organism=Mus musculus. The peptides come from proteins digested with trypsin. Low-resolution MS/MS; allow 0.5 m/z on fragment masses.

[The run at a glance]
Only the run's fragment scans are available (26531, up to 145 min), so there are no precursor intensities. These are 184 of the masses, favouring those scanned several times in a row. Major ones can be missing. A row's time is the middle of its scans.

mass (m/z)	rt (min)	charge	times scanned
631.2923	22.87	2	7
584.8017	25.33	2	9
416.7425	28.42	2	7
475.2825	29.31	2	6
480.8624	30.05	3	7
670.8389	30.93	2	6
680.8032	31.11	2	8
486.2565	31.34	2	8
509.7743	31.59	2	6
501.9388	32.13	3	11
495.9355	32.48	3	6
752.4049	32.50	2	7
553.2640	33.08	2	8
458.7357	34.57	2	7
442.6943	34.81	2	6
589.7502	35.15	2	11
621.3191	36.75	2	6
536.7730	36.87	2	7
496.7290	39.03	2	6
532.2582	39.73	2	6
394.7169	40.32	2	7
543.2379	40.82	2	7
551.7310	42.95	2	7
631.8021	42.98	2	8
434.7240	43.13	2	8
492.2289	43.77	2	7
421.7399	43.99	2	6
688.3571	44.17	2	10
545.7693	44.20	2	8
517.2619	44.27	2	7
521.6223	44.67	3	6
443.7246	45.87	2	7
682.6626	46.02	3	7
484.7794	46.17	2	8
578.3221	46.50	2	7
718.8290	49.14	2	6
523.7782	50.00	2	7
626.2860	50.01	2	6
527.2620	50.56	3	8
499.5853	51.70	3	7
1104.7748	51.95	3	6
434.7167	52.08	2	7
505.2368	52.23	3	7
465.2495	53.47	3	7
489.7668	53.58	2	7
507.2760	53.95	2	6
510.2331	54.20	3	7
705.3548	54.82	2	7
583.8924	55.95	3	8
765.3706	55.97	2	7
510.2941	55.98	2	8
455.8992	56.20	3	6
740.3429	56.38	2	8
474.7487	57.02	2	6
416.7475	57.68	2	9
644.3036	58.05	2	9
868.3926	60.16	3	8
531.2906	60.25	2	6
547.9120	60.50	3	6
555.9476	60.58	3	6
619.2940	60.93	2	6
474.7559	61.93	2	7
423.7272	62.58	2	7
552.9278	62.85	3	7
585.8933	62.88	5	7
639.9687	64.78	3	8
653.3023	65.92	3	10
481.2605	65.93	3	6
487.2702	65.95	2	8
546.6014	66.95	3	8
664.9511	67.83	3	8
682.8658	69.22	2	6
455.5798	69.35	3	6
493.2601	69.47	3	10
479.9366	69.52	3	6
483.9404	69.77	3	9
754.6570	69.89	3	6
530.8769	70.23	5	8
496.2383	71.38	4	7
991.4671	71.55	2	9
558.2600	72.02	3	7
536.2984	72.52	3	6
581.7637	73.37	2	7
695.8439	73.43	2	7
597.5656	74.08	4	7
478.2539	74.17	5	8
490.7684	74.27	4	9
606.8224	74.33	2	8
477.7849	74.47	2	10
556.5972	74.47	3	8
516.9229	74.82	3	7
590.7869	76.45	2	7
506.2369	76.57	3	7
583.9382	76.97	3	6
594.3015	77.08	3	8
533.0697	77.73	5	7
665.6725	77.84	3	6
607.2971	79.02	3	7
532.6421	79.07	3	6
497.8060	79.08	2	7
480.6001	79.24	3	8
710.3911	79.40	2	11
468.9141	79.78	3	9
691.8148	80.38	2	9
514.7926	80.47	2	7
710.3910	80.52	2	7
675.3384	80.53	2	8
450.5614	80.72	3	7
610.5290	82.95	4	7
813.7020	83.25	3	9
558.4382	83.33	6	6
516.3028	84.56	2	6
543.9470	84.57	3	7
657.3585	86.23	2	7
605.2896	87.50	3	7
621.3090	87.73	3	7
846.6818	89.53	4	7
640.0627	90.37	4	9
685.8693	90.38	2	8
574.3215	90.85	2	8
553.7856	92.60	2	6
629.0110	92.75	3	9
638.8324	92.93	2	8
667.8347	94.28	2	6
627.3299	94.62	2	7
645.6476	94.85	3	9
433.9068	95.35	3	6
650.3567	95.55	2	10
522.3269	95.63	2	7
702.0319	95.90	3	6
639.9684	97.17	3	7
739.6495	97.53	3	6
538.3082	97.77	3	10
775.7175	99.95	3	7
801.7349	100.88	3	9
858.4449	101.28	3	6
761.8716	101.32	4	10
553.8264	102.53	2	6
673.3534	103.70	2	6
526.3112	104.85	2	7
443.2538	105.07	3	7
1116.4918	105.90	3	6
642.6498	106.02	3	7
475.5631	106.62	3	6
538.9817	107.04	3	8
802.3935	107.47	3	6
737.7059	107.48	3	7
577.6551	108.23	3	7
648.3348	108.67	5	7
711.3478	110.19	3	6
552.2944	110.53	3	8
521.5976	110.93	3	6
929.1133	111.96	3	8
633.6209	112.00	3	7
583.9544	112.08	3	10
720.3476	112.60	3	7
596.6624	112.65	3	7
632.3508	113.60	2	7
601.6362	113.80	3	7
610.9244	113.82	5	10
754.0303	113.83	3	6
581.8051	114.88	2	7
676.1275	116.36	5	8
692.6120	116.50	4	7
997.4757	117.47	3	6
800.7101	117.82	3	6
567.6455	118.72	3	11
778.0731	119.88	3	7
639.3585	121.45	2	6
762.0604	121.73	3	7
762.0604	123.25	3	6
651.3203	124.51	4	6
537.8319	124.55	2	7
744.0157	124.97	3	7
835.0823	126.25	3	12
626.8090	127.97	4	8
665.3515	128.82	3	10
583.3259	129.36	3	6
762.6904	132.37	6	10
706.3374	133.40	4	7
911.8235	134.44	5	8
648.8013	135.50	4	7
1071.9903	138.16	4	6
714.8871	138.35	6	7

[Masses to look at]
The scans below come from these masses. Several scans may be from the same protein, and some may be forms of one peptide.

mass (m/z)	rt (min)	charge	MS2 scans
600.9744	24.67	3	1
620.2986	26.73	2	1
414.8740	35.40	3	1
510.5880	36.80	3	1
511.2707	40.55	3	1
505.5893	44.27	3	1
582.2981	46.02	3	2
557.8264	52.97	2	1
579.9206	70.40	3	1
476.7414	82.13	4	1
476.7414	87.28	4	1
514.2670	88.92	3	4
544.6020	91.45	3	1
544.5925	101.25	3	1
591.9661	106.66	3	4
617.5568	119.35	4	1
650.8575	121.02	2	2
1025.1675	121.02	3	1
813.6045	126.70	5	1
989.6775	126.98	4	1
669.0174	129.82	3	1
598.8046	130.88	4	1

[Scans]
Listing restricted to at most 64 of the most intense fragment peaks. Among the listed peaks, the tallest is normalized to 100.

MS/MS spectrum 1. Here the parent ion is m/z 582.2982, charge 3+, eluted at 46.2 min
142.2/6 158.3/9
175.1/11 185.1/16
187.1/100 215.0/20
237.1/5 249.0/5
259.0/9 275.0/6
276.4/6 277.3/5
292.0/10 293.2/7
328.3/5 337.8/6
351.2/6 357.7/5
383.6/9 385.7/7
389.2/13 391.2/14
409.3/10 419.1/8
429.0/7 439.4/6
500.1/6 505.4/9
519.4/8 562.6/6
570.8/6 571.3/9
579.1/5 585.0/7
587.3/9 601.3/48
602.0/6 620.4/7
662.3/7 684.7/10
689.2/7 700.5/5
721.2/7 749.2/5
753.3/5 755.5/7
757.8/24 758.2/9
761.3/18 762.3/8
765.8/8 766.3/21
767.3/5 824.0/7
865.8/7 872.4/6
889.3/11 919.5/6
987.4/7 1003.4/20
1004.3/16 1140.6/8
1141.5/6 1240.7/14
Fragment annotation: 175.1: y1 | 389.2: y3 | 601.3: y5 | 761.3: y6 | 889.3: y7 | 1003.4: y8 | 570.8: y9^2 | 620.4: y10^2 | 684.7: y11^2 | 766.3: y12^2 | 215.0: b2 | 259.0: y2-NH3 | 587.3: b5-H2O | 187.1: a2 | 762.3: y6 iso1
Best hit: TLYKVHNQC[Carbamidomethyl]PDITR - very strong
From: Carboxypeptidase N catalytic chain (Cpn1, Q9JJN5)

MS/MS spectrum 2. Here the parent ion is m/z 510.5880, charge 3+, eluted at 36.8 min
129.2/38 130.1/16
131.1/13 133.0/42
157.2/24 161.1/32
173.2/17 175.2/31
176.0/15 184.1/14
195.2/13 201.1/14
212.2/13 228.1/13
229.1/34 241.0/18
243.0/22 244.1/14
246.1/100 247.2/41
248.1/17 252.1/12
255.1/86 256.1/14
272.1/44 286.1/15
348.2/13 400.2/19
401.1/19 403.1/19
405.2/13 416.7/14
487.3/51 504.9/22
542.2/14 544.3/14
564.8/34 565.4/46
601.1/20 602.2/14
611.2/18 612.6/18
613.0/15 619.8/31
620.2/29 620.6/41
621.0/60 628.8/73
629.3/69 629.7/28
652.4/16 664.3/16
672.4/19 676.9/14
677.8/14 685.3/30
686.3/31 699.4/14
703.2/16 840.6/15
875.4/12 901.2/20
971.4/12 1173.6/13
Fragment annotation: 175.2: y1 | 272.1: y2 | 400.2: y3 | 487.3: y4 | 971.4: y8 | 628.8: y10^2 | 685.3: y11^2 | 403.1: b3 | 672.4: b5 | 157.2: y1-H2O | 542.2: b4-NH3 | 621.0: b10-H2O^2 | 133.0: a1 | 246.1: a2 | 504.9: p-H2O^3
Best hit: C[Carbamidomethyl]IERLEQNSQPR - very strong
From: C-C motif chemokine 9 (Ccl9, P51670)

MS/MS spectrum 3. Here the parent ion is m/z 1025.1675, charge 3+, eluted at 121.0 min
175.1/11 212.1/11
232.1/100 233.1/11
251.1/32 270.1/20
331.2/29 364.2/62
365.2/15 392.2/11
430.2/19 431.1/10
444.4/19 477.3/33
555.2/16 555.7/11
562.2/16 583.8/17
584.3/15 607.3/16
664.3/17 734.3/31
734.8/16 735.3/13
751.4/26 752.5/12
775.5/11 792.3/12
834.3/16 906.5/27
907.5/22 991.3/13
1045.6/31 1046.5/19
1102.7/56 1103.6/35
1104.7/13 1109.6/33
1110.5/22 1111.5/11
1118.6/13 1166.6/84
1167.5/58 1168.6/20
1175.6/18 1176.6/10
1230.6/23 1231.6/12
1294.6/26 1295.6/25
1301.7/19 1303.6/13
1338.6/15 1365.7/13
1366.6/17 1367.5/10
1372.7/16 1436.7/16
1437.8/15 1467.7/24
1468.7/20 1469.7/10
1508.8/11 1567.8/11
Fragment annotation: 175.1: y1 | 232.1: y2 | 331.2: y3 | 444.4: y4 | 607.3: y5 | 664.3: y6 | 751.4: y7 | 1109.6: y10 | 555.2: y10^2 | 1166.6: y11 | 583.8: y11^2 | 1294.6: y12 | 1365.7: y13 | 1436.7: y14 | 251.1: b2 | 364.2: b3 | 477.3: b4 | 792.3: b7 | 906.5: b8 | 1118.6: b10 | 1175.6: b11 | 1338.6: b12 | 1467.7: b13 | 734.3: b13^2 | 365.2: b3 iso1 | 752.5: y7 iso1 | 1110.5: y10 iso1 | 1167.5: y11 iso1 | 1176.6: b11 iso1 | 1295.6: y12 iso1 | 1437.8: y14 iso1 | 1468.7: b13 iso1
Best hit: IHILPSMNPDGYEVAAAQGPNM[Oxidation]SGYLVGR - very strong
From: Carboxypeptidase N catalytic chain (Cpn1, Q9JJN5)

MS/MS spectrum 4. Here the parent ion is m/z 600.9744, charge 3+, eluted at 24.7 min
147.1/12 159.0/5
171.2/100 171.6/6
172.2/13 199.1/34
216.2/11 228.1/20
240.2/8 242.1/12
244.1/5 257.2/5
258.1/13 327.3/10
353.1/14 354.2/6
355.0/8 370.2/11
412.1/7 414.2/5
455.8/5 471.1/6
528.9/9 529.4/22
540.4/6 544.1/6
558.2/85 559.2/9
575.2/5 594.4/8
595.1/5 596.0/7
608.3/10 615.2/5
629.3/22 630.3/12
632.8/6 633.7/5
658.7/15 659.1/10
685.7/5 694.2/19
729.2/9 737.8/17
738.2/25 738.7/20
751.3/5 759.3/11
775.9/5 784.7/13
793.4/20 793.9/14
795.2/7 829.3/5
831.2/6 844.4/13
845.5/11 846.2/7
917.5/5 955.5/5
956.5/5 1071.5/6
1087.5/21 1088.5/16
Fragment annotation: 147.1: y1 | 558.2: y5 | 629.3: y6 | 844.4: y8 | 1087.5: y10 | 608.3: y11^2 | 658.7: y12^2 | 694.2: y13^2 | 738.2: y14^2 | 199.1: b2 | 327.3: b3 | 414.2: b4 | 829.3: b8 | 257.2: y2-H2O | 258.1: y2-NH3 | 171.2: a2 | 793.4: y15-NH3^2 or y15-H2O^2 | 559.2: y5 iso1 | 1088.5: y10 iso1
Best hit: VVQSATQDQSKAPGEQK - very strong
From: RNA-binding protein 28 (Rbm28, Q8CGC6)

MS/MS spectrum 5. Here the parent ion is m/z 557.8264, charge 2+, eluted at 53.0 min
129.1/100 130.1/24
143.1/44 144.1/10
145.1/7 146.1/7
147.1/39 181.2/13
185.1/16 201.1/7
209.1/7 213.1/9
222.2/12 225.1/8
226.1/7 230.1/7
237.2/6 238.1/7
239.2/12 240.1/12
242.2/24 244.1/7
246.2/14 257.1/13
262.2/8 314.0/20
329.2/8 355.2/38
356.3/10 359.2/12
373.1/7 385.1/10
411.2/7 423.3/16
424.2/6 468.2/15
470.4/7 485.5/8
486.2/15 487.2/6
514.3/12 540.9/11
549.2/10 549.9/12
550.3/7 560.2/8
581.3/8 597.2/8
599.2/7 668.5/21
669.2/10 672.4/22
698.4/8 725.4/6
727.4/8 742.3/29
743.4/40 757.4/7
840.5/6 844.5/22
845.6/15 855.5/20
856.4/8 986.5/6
Fragment annotation: 147.1: y1 | 373.1: y3 | 986.5: y8 | 257.1: b2 | 742.3: b6 | 855.5: b7 | 129.1: y1-H2O | 242.2: y2-H2O | 355.2: y3-H2O | 840.5: y7-H2O | 239.2: b2-H2O | 240.1: b2-NH3 | 468.2: b4-NH3 | 597.2: b5-NH3 | 725.4: b6-NH3 | 356.3: y3-H2O iso1 | 856.4: b7 iso1
Best hit: QKEVEQLIK - weak or KN[Deamidated]AAGALDLLK - very weak
The evidence is split between these peptides.

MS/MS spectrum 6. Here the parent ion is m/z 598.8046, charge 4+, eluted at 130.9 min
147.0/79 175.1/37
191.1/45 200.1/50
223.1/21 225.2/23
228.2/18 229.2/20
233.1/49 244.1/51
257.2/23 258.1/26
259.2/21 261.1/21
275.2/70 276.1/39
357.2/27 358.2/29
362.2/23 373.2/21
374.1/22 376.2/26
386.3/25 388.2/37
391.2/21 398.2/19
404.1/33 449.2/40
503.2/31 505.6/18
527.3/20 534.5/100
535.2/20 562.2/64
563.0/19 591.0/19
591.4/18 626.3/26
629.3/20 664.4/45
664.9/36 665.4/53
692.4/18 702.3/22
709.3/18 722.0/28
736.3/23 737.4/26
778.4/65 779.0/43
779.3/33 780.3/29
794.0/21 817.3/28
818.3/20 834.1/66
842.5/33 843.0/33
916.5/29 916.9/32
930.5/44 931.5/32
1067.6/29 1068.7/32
Fragment annotation: 147.0: y1 | 275.2: y2 | 404.1: y3 | 503.2: y4 | 702.3: y6 | 817.3: y7 | 930.5: y8 | 1067.6: y9 | 534.5: y9^2 | 591.0: y10^2 | 664.4: y11^2 | 778.4: y13^2 | 842.5: y14^2 | 916.5: y15^2 | 175.1: b2 | 449.2: b4 | 225.2: b4^2 | 562.2: b5 | 709.3: b6 | 258.1: y2-NH3 | 563.0: b5 iso1 | 931.5: y8 iso1
Best hit: SSC[Carbamidomethyl]NLFQDIFLHLDKAVEQK - very strong
From: Multiple inositol polyphosphate phosphatase 1 (Minpp1, Q9Z2L6)

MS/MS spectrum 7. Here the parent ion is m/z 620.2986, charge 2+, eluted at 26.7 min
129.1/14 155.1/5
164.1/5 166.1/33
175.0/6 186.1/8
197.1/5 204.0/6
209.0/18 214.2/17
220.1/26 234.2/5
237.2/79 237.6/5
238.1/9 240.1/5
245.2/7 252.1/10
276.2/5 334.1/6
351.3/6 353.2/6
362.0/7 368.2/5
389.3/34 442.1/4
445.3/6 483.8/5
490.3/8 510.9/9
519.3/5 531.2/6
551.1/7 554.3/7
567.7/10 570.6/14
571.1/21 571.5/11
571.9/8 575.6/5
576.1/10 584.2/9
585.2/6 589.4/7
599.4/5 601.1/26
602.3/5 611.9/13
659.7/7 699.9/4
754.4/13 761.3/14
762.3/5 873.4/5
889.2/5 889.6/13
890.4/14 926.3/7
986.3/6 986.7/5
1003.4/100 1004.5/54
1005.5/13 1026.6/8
Relative to scan 1, this peptide measures about 505.29 Da lighter. The peaks in common include that scan's y1, y3, y5, y6, y7, y8 and y9^2.
Fragment annotation: 175.0: y1 | 276.2: y2 | 389.3: y3 | 601.1: y5 | 761.3: y6 | 889.6: y7 | 445.3: y7^2 | 1003.4: y8 | 571.1: y9^2 | 237.2: b2 | 351.3: b3 | 584.2: y5-NH3 | 334.1: b3-NH3 | 209.0: a2 | 602.3: y5 iso1 | 762.3: y6 iso1 | 1004.5: y8 iso1
Best hit: VHNQC[Carbamidomethyl]PDITR - very strong
From: Carboxypeptidase N catalytic chain (Cpn1, Q9JJN5)

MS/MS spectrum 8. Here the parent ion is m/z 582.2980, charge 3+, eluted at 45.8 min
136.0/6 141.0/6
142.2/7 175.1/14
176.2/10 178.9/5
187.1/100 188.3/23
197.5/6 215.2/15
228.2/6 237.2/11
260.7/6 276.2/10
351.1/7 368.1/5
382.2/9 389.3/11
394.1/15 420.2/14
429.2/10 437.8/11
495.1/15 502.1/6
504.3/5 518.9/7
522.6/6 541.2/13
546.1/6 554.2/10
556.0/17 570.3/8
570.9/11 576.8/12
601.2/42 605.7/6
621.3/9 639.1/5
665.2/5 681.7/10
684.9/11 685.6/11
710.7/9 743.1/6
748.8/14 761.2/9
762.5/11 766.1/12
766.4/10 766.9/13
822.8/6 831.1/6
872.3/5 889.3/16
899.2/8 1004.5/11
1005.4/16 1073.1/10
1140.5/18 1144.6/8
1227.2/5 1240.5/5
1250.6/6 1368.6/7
The same precursor as scan 1 and at about the same time. The peaks in common include scan 1's b2, y1, y3, y5, y6, y7, y9^2 and y12^2.
Fragment annotation: 175.1: y1 | 276.2: y2 | 389.3: y3 | 504.3: y4 | 601.2: y5 | 761.2: y6 | 889.3: y7 | 502.1: y8^2 | 1140.5: y9 | 570.9: y9^2 | 766.1: y12^2 | 822.8: y13^2 | 215.2: b2 | 429.2: b7^2 | 1144.6: b9 | 382.2: b9^3 | 621.3: b10^2 | 872.3: y7-NH3 | 187.1: a2 | 136.0: Imm-Y
Best hit: TLYKVHNQC[Carbamidomethyl]PDITR - very strong
From: Carboxypeptidase N catalytic chain (Cpn1, Q9JJN5)

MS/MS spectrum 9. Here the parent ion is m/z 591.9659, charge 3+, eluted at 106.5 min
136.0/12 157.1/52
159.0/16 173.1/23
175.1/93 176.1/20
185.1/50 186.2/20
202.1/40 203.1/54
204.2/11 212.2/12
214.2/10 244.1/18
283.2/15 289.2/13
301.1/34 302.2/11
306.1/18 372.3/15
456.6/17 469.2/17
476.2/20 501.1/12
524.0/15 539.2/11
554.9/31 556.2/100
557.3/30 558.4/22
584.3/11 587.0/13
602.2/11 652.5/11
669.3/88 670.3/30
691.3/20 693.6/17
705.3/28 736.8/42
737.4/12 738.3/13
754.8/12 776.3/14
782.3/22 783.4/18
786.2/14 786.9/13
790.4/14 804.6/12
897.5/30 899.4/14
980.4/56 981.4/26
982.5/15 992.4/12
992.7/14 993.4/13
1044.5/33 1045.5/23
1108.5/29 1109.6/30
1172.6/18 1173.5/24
Fragment annotation: 175.1: y1 | 306.1: y2 | 469.2: y3 | 556.2: y4 | 669.3: y5 | 782.3: y6 | 897.5: y7 | 1044.5: y8 | 1172.6: y9 | 587.0: y9^2 | 693.6: y11^2 | 736.8: y12^2 | 786.9: y13^2 | 203.1: b2 | 602.2: b6 | 992.4: b9 | 157.1: y1-H2O | 539.2: y4-NH3 | 185.1: b2-H2O | 584.3: b6-H2O | 136.0: Imm-Y | 557.3: y4 iso1 | 670.3: y5 iso1 | 1045.5: y8 iso1
Best hit: TTVSNVKM[Oxidation]DILSYMR - very strong
From: Glutathione peroxidase 3 (Gpx3, P46412)

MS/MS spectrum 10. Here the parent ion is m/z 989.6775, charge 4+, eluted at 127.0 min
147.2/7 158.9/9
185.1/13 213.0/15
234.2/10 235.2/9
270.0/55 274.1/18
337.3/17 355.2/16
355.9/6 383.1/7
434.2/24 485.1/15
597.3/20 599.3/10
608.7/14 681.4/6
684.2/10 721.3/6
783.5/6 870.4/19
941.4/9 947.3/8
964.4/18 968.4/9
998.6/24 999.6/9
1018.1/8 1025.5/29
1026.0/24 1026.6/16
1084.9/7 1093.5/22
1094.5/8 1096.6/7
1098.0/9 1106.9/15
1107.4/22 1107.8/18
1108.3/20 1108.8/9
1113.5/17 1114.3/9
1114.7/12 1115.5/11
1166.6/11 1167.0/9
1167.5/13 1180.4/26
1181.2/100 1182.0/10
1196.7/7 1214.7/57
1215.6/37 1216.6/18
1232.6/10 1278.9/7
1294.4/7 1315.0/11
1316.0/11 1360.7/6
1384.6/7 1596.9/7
Fragment annotation: 147.2: y1 | 234.2: y2 | 434.2: y4 | 597.3: y5 | 783.5: y6 | 870.4: y7 | 941.4: y8 | 998.6: y9 | 1113.5: y10 | 1214.7: y11 | 1384.6: y13 | 721.3: b6 | 964.4: b8 | 1232.6: b10 | 1360.7: b11 | 1025.5: b17^2 | 684.2: b17^3 | 1107.4: b18^2 | 1180.4: b19^2 | 1315.0: b22^2 | 1096.6: y10-NH3 | 947.3: b8-NH3 | 1098.0: b18-H2O^2 | 158.9: Imm-W | 999.6: y9 iso1 | 1114.3: y10 iso1 | 1215.6: y11 iso1
Best hit: VYSYAHGWMHQGWNC[Carbamidomethyl]GDYFPDGITN[Deamidated]GASWYSLSK - very strong
From: Carboxypeptidase N catalytic chain (Cpn1, Q9JJN5)

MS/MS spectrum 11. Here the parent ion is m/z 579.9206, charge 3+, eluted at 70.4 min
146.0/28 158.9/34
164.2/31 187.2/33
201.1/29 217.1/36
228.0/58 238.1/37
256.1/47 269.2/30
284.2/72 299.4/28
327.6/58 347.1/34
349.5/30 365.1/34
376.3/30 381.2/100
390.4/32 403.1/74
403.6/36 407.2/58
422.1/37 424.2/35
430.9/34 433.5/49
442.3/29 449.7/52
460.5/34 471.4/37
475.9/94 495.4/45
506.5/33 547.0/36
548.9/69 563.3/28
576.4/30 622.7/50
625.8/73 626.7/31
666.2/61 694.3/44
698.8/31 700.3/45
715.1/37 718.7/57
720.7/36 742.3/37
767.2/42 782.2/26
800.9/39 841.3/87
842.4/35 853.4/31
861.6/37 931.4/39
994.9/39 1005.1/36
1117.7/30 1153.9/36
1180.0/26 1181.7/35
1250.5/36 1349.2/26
Fragment annotation: 563.3: y5 | 694.3: y6 | 841.3: y7 | 547.0: y10^2 | 365.1: y10^3 | 1250.5: y12 | 625.8: y12^2 | 718.7: y13^2 | 767.2: y14^2 | 449.7: b9^2 | 782.2: b15^2 | 158.9: Imm-W | 842.4: y7 iso1
Best hit: M[Oxidation]GPWASGGHFMSTAER - very strong
From: Beta-1,3-N-acetylglucosaminyltransferase lunatic fringe (Lfng, O09010)

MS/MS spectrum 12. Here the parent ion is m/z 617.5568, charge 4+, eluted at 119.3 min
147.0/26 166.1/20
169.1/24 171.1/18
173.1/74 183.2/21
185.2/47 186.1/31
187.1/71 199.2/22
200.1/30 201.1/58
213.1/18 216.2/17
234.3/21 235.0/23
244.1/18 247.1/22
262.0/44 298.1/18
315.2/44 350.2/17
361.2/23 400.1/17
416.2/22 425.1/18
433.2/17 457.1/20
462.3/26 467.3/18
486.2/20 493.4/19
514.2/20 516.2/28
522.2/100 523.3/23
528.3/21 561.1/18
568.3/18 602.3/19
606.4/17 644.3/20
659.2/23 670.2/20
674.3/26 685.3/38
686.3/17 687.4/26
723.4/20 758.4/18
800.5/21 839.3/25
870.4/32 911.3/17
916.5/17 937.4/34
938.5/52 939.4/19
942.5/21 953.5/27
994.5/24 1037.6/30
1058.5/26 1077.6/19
Fragment annotation: 147.0: y1 | 262.0: y2 | 425.1: y3 | 213.1: y3^2 | 522.2: y4 | 685.3: y5 | 400.1: y6^2 | 870.4: y7 | 201.1: b2 | 315.2: b3 | 462.3: b4 | 561.1: b5 | 674.3: b6 | 1077.6: b10 | 244.1: y2-H2O | 298.1: b3-NH3 | 173.1: a2 | 523.3: y4 iso1 | 686.3: y5 iso1
Best hit: SLNFVLSANMHGGAVVANYPYDK - very strong
From: Carboxypeptidase N catalytic chain (Cpn1, Q9JJN5)

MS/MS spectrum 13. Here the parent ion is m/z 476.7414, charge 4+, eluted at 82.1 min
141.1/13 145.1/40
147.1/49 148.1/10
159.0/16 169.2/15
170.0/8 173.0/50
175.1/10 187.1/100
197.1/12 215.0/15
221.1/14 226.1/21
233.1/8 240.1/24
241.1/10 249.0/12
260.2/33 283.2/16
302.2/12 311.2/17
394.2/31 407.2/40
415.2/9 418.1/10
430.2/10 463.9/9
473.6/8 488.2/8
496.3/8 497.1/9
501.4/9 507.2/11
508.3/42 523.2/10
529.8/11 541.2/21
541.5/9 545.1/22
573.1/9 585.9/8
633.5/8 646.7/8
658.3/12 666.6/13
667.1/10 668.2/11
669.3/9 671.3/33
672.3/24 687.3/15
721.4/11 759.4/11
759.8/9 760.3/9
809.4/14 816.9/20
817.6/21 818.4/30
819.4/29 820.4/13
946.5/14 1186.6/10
Fragment annotation: 147.1: y1 | 260.2: y2 | 407.2: y3 | 508.3: y4 | 671.3: y5 | 818.4: y6 | 946.5: y7 | 473.6: y7^2 | 666.6: y10^2 | 759.4: y12^2 | 816.9: y13^2 | 173.0: b2 | 573.1: b6 | 1186.6: y9-NH3 | 145.1: a2 | 545.1: y13^3 or a6
Best hit: GDVN[Deamidated]GEKEQKFYTFLK - strong
From: Glutathione peroxidase 3 (Gpx3, P46412)

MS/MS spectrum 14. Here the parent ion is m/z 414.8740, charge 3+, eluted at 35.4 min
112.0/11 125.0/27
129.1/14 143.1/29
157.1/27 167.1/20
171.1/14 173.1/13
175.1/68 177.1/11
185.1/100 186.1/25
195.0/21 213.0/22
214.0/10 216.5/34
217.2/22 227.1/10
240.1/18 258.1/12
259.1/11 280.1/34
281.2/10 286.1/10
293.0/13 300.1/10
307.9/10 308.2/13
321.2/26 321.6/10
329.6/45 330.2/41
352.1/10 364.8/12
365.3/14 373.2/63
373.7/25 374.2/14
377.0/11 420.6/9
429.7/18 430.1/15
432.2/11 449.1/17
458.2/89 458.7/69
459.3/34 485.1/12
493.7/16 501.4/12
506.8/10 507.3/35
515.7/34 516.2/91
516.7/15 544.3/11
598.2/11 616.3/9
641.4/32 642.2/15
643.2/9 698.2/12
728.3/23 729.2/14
Fragment annotation: 175.1: y1 | 432.2: y3 | 616.3: y5 | 365.3: y6^2 | 258.1: b3 | 157.1: y1-H2O | 286.1: y2-H2O | 240.1: b3-H2O | 173.1: a2
Best hit: AEGQQLSPQER - moderate or QEPAAEGQEKR - very weak
The evidence is split between these peptides.
From: Zinc finger protein 251 (Zfp251, Q6PCX8), if the peptide is right

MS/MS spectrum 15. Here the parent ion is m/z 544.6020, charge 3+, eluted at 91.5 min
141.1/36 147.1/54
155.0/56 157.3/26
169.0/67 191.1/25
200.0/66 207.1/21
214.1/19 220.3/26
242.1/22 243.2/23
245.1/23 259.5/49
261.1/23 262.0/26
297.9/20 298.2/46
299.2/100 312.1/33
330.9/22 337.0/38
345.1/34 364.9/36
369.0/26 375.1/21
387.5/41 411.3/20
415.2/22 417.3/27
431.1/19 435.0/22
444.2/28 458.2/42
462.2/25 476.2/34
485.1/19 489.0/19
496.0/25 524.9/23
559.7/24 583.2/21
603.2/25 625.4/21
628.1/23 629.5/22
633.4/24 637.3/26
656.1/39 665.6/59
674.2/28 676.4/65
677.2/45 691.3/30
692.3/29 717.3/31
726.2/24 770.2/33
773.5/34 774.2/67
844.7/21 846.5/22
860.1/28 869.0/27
Fragment annotation: none
Best hit: unknown

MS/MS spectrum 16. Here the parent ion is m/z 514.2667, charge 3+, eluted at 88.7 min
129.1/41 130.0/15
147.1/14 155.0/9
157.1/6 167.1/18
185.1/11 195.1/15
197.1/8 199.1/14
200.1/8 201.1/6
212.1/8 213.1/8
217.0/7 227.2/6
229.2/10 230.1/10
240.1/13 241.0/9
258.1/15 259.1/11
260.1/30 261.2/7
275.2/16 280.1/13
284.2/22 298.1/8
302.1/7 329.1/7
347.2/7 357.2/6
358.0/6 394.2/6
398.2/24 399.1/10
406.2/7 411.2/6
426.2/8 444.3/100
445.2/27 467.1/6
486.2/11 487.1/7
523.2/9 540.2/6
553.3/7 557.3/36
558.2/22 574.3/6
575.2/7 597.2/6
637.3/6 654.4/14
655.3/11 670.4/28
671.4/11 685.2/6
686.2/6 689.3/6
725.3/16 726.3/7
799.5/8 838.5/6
Fragment annotation: 147.1: y1 | 260.1: y2 | 347.2: y3 | 444.3: y4 | 557.3: y5 | 670.4: y6 | 799.5: y7 | 258.1: b2 | 129.1: y1-H2O | 426.2: y4-H2O | 240.1: b2-H2O | 394.2: b4-H2O | 523.2: b5-H2O | 637.3: b6-H2O | 230.1: a2 | 445.2: y4 iso1 | 671.4: y6 iso1
Best hit: QEPGENSEILPSLK - very strong
From: Glutathione peroxidase 3 (Gpx3, P46412)

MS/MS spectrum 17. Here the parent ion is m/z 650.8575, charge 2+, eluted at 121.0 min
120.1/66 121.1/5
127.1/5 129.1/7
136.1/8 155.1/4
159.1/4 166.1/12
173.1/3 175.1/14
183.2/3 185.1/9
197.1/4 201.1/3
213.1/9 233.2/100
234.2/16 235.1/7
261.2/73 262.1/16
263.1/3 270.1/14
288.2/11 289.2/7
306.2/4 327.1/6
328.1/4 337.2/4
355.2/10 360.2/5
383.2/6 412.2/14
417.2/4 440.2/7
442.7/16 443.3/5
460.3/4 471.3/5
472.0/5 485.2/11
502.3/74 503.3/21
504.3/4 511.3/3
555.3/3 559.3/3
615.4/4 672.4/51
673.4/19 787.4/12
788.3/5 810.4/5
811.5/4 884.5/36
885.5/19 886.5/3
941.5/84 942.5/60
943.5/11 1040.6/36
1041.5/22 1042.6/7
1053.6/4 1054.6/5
Fragment annotation: 175.1: y1 | 306.2: y2 | 502.3: y4 | 615.4: y5 | 672.4: y6 | 787.4: y7 | 884.5: y8 | 442.7: y8^2 | 941.5: y9 | 471.3: y9^2 | 1040.6: y10 | 261.2: b2 | 360.2: b3 | 417.2: b4 | 288.2: y2-H2O | 485.2: y4-NH3 | 233.2: a2 | 503.3: y4 iso1 | 673.4: y6 iso1 | 788.3: y7 iso1 | 885.5: y8 iso1 | 942.5: y9 iso1 | 1041.5: y10 iso1
Best hit: FLVGPDGIPVMR - very strong
From: Glutathione peroxidase 3 (Gpx3, P46412) (or a close relative)

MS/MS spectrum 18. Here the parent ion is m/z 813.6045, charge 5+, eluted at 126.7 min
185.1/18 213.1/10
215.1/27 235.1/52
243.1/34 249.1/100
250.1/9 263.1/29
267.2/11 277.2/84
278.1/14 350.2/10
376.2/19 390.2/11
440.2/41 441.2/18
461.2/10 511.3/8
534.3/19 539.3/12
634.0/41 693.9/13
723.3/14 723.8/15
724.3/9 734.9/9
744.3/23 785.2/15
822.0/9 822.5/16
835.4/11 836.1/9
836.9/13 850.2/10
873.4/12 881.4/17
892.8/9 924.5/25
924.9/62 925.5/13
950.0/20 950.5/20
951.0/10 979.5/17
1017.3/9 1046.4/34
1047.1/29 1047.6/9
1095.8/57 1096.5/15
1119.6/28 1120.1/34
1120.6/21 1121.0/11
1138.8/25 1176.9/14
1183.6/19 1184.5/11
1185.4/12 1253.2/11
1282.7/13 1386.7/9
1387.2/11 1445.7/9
Fragment annotation: 744.3: y7 | 881.4: y8 | 1183.6: y11 | 1282.7: y12 | 1445.7: y13 | 723.3: y13^2 | 836.9: y15^2 | 950.0: y17^2 | 634.0: y17^3 | 1120.1: y20^2 | 873.4: y23^3 | 1386.7: y25^2 | 924.9: y25^3 | 1017.3: y27^3 | 1046.4: y28^3 | 277.2: b2 | 440.2: b3 | 539.3: b4 | 215.1: y2-NH3 | 249.1: a2 | 511.3: a4 | 1184.5: y11 iso1
Best hit: YLYVLEFSDYPGIHEPLEPEVKYVGNMHGNEVLGR - very strong
From: Carboxypeptidase N catalytic chain (Cpn1, Q9JJN5)

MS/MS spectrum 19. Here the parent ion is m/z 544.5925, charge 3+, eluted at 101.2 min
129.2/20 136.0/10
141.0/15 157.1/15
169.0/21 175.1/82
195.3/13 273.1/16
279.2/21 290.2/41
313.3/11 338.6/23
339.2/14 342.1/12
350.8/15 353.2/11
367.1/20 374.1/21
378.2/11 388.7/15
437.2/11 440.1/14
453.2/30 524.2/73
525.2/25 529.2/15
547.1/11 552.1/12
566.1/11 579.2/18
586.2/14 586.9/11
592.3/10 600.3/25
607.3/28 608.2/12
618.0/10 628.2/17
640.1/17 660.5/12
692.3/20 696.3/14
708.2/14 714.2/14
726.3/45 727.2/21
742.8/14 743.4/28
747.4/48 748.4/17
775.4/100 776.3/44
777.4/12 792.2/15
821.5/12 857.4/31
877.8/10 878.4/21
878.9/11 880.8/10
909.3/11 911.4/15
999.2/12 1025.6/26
Fragment annotation: 175.1: y1 | 290.2: y2 | 453.2: y3 | 524.2: y4 | 726.3: y6 | 857.4: y7 | 1025.6: y9 | 586.9: y10^2 | 742.8: y13^2 | 607.3: b5 | 775.4: b7 | 273.1: y2-NH3 | 136.0: Imm-Y | 525.2: y4 iso1 | 608.2: b5 iso1 | 727.2: y6 iso1 | 776.3: b7 iso1
Best hit: FGVRFPAMSDAYDR - very strong
From: Purine nucleoside phosphorylase (Pnp, P23492)

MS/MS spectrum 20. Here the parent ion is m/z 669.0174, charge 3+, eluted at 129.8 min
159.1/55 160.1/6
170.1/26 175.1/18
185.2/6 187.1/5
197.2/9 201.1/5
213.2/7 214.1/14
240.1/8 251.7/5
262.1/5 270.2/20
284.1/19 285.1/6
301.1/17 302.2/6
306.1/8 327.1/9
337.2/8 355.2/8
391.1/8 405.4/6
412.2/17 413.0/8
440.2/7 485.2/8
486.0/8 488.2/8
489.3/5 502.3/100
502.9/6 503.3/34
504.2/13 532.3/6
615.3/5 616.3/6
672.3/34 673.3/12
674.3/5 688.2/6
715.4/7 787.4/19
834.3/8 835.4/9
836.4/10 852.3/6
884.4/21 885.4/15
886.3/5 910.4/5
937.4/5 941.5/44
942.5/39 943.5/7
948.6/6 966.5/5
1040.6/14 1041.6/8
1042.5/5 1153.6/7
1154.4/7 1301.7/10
Against scan 17, the neutral mass is about 704.33 Da heavier. Recurring here: scan 17's y2, y4, y5, y6, y7, y8, y9 and y10.
Fragment annotation: 175.1: y1 | 306.1: y2 | 502.3: y4 | 251.7: y4^2 | 615.3: y5 | 672.3: y6 | 787.4: y7 | 884.4: y8 | 941.5: y9 | 1040.6: y10 | 1153.6: y11 | 715.4: y13^2 | 301.1: b2 | 852.3: b6 | 485.2: y4-NH3 | 284.1: b2-NH3 | 835.4: b6-NH3 | 159.1: Imm-W | 673.3: y6 iso1 | 885.4: y8 iso1 | 1041.6: y10 iso1 | 1154.4: y11 iso1
Best hit: WNFEKFLVGPDGIPVMR - very strong
From: Glutathione peroxidase 3 (Gpx3, P46412) (or a close relative)

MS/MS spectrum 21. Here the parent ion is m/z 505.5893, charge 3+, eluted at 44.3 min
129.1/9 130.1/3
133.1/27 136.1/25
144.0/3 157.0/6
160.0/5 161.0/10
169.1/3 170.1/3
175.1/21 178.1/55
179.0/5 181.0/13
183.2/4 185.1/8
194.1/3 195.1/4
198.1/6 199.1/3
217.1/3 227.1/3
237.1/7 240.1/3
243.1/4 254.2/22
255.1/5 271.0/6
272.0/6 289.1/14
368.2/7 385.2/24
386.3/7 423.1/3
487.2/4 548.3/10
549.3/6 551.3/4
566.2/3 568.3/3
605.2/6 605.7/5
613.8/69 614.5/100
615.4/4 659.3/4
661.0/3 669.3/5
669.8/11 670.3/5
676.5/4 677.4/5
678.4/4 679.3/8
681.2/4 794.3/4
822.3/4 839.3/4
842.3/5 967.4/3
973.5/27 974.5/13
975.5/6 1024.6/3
Fragment annotation: 175.1: y1 | 385.2: y3 | 548.3: y4 | 676.5: y5 | 973.5: y8 | 487.2: y8^2 | 613.8: y10^2 | 289.1: b2 | 839.3: b7 | 967.4: b8 | 614.5: b10^2 | 157.0: y1-H2O | 271.0: b2-H2O | 822.3: b7-NH3 | 133.1: a1 | 136.1: Imm-Y | 386.3: y3 iso1 | 974.5: y8 iso1
Best hit: C[Carbamidomethyl]QPRPAEQYPLR - very strong
From: Insulin-like growth factor-binding protein 3 (Igfbp3, P47878)

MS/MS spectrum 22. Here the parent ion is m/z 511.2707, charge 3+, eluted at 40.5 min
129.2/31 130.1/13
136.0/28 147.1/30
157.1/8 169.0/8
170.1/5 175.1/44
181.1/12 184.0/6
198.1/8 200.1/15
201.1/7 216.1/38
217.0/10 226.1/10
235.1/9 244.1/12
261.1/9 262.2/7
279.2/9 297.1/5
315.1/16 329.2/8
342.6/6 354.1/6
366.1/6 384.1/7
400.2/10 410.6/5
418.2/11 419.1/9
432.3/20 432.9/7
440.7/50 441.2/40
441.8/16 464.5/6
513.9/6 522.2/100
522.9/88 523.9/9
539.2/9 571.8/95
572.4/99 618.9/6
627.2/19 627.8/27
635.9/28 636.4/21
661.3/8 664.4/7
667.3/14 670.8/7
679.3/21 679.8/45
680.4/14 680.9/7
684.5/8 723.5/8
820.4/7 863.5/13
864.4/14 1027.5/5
Fragment annotation: 329.2: y3 | 400.2: y4 | 684.5: y6 | 342.6: y6^2 | 440.7: y8^2 | 522.2: y9^2 | 571.8: y10^2 | 635.9: y11^2 | 539.2: y5-NH3 | 863.5: y8-NH3 | 244.1: b3-H2O | 147.1: a2 | 175.1: y1 or b2 | 679.3: y12^2 or b13^2 | 136.0: Imm-Y
Best hit: SSSQVYPVQRAPGR - very strong
From: Carboxypeptidase N catalytic chain (Cpn1, Q9JJN5)

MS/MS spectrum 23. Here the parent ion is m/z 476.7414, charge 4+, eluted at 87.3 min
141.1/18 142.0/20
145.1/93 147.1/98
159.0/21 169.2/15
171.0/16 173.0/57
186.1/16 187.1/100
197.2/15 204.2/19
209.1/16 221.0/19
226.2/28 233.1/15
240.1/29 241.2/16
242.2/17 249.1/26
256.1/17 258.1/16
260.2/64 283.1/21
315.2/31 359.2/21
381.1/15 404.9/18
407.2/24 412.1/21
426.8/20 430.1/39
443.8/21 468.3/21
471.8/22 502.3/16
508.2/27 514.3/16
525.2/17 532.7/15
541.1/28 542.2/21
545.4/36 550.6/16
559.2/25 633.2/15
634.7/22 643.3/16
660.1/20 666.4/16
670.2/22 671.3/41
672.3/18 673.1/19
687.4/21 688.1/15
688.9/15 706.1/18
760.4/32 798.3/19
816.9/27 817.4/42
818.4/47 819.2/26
Same precursor as scan 13, but 5 min later. Recurring here: that scan's y1, y2, y3, y4, y5, y6, y10^2 and y13^2.
Fragment annotation: 147.1: y1 | 260.2: y2 | 407.2: y3 | 508.2: y4 | 671.3: y5 | 818.4: y6 | 666.4: y10^2 | 817.4: y13^2 | 173.0: b2 | 145.1: a2 | 359.2: a4 or y8^3 | 672.3: y5 iso1 | 819.2: y6 iso1
Best hit: GDVN[Deamidated]GEKEQKFYTFLK - strong
From: Glutathione peroxidase 3 (Gpx3, P46412)

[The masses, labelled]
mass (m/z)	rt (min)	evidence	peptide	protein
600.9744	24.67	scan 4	VVQSATQDQSKAPGEQK	Rbm28
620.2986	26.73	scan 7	VHNQC[Carbamidomethyl]PDITR	Cpn1
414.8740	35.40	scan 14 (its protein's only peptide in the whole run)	AEGQQLSPQER (uncertain)	Zfp251, if the peptide is right (rests on one peptide)
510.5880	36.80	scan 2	C[Carbamidomethyl]IERLEQNSQPR	Ccl9
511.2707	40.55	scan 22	SSSQVYPVQRAPGR	Cpn1
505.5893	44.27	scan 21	C[Carbamidomethyl]QPRPAEQYPLR	Igfbp3
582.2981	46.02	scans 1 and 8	TLYKVHNQC[Carbamidomethyl]PDITR	Cpn1
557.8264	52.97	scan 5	QKEVEQLIK (only a guess)	-
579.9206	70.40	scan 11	M[Oxidation]GPWASGGHFMSTAER	Lfng
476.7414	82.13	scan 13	GDVN[Deamidated]GEKEQKFYTFLK	Gpx3
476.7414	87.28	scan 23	GDVN[Deamidated]GEKEQKFYTFLK	Gpx3
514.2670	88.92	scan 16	QEPGENSEILPSLK	Gpx3
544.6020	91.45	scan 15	unlabelled	-
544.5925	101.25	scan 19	FGVRFPAMSDAYDR	Pnp
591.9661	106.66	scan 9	TTVSNVKM[Oxidation]DILSYMR	Gpx3
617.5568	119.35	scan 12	SLNFVLSANMHGGAVVANYPYDK	Cpn1
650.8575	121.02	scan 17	FLVGPDGIPVMR	Gpx3 (or a close relative)
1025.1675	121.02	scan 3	IHILPSMNPDGYEVAAAQGPNM[Oxidation]SGYLVGR	Cpn1
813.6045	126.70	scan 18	YLYVLEFSDYPGIHEPLEPEVKYVGNMHGNEVLGR	Cpn1
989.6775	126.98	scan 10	VYSYAHGWMHQGWNC[Carbamidomethyl]GDYFPDGITN[Deamidated]GASWYSLSK	Cpn1
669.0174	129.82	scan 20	WNFEKFLVGPDGIPVMR	Gpx3 (or a close relative)
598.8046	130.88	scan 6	SSC[Carbamidomethyl]NLFQDIFLHLDKAVEQK	Minpp1

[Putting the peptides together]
- Scans 1, 3, 7, 8, 10, 12, 18 and 22: 7 peptides of Carboxypeptidase N catalytic chain (Cpn1, Q9JJN5). These scans cover residues 34-47, 59-93, 123-151, 206-228, 257-290 and 418-431 of its 457 residues.
- Scans 9, 13, 16, 17, 20 and 23: 5 peptides of Glutathione peroxidase 3 (Gpx3, P46412). These scans cover residues 107-120, 138-153, 181-197 and 202-216 of its 226 residues. 2 of the peptides could also come from a close relative.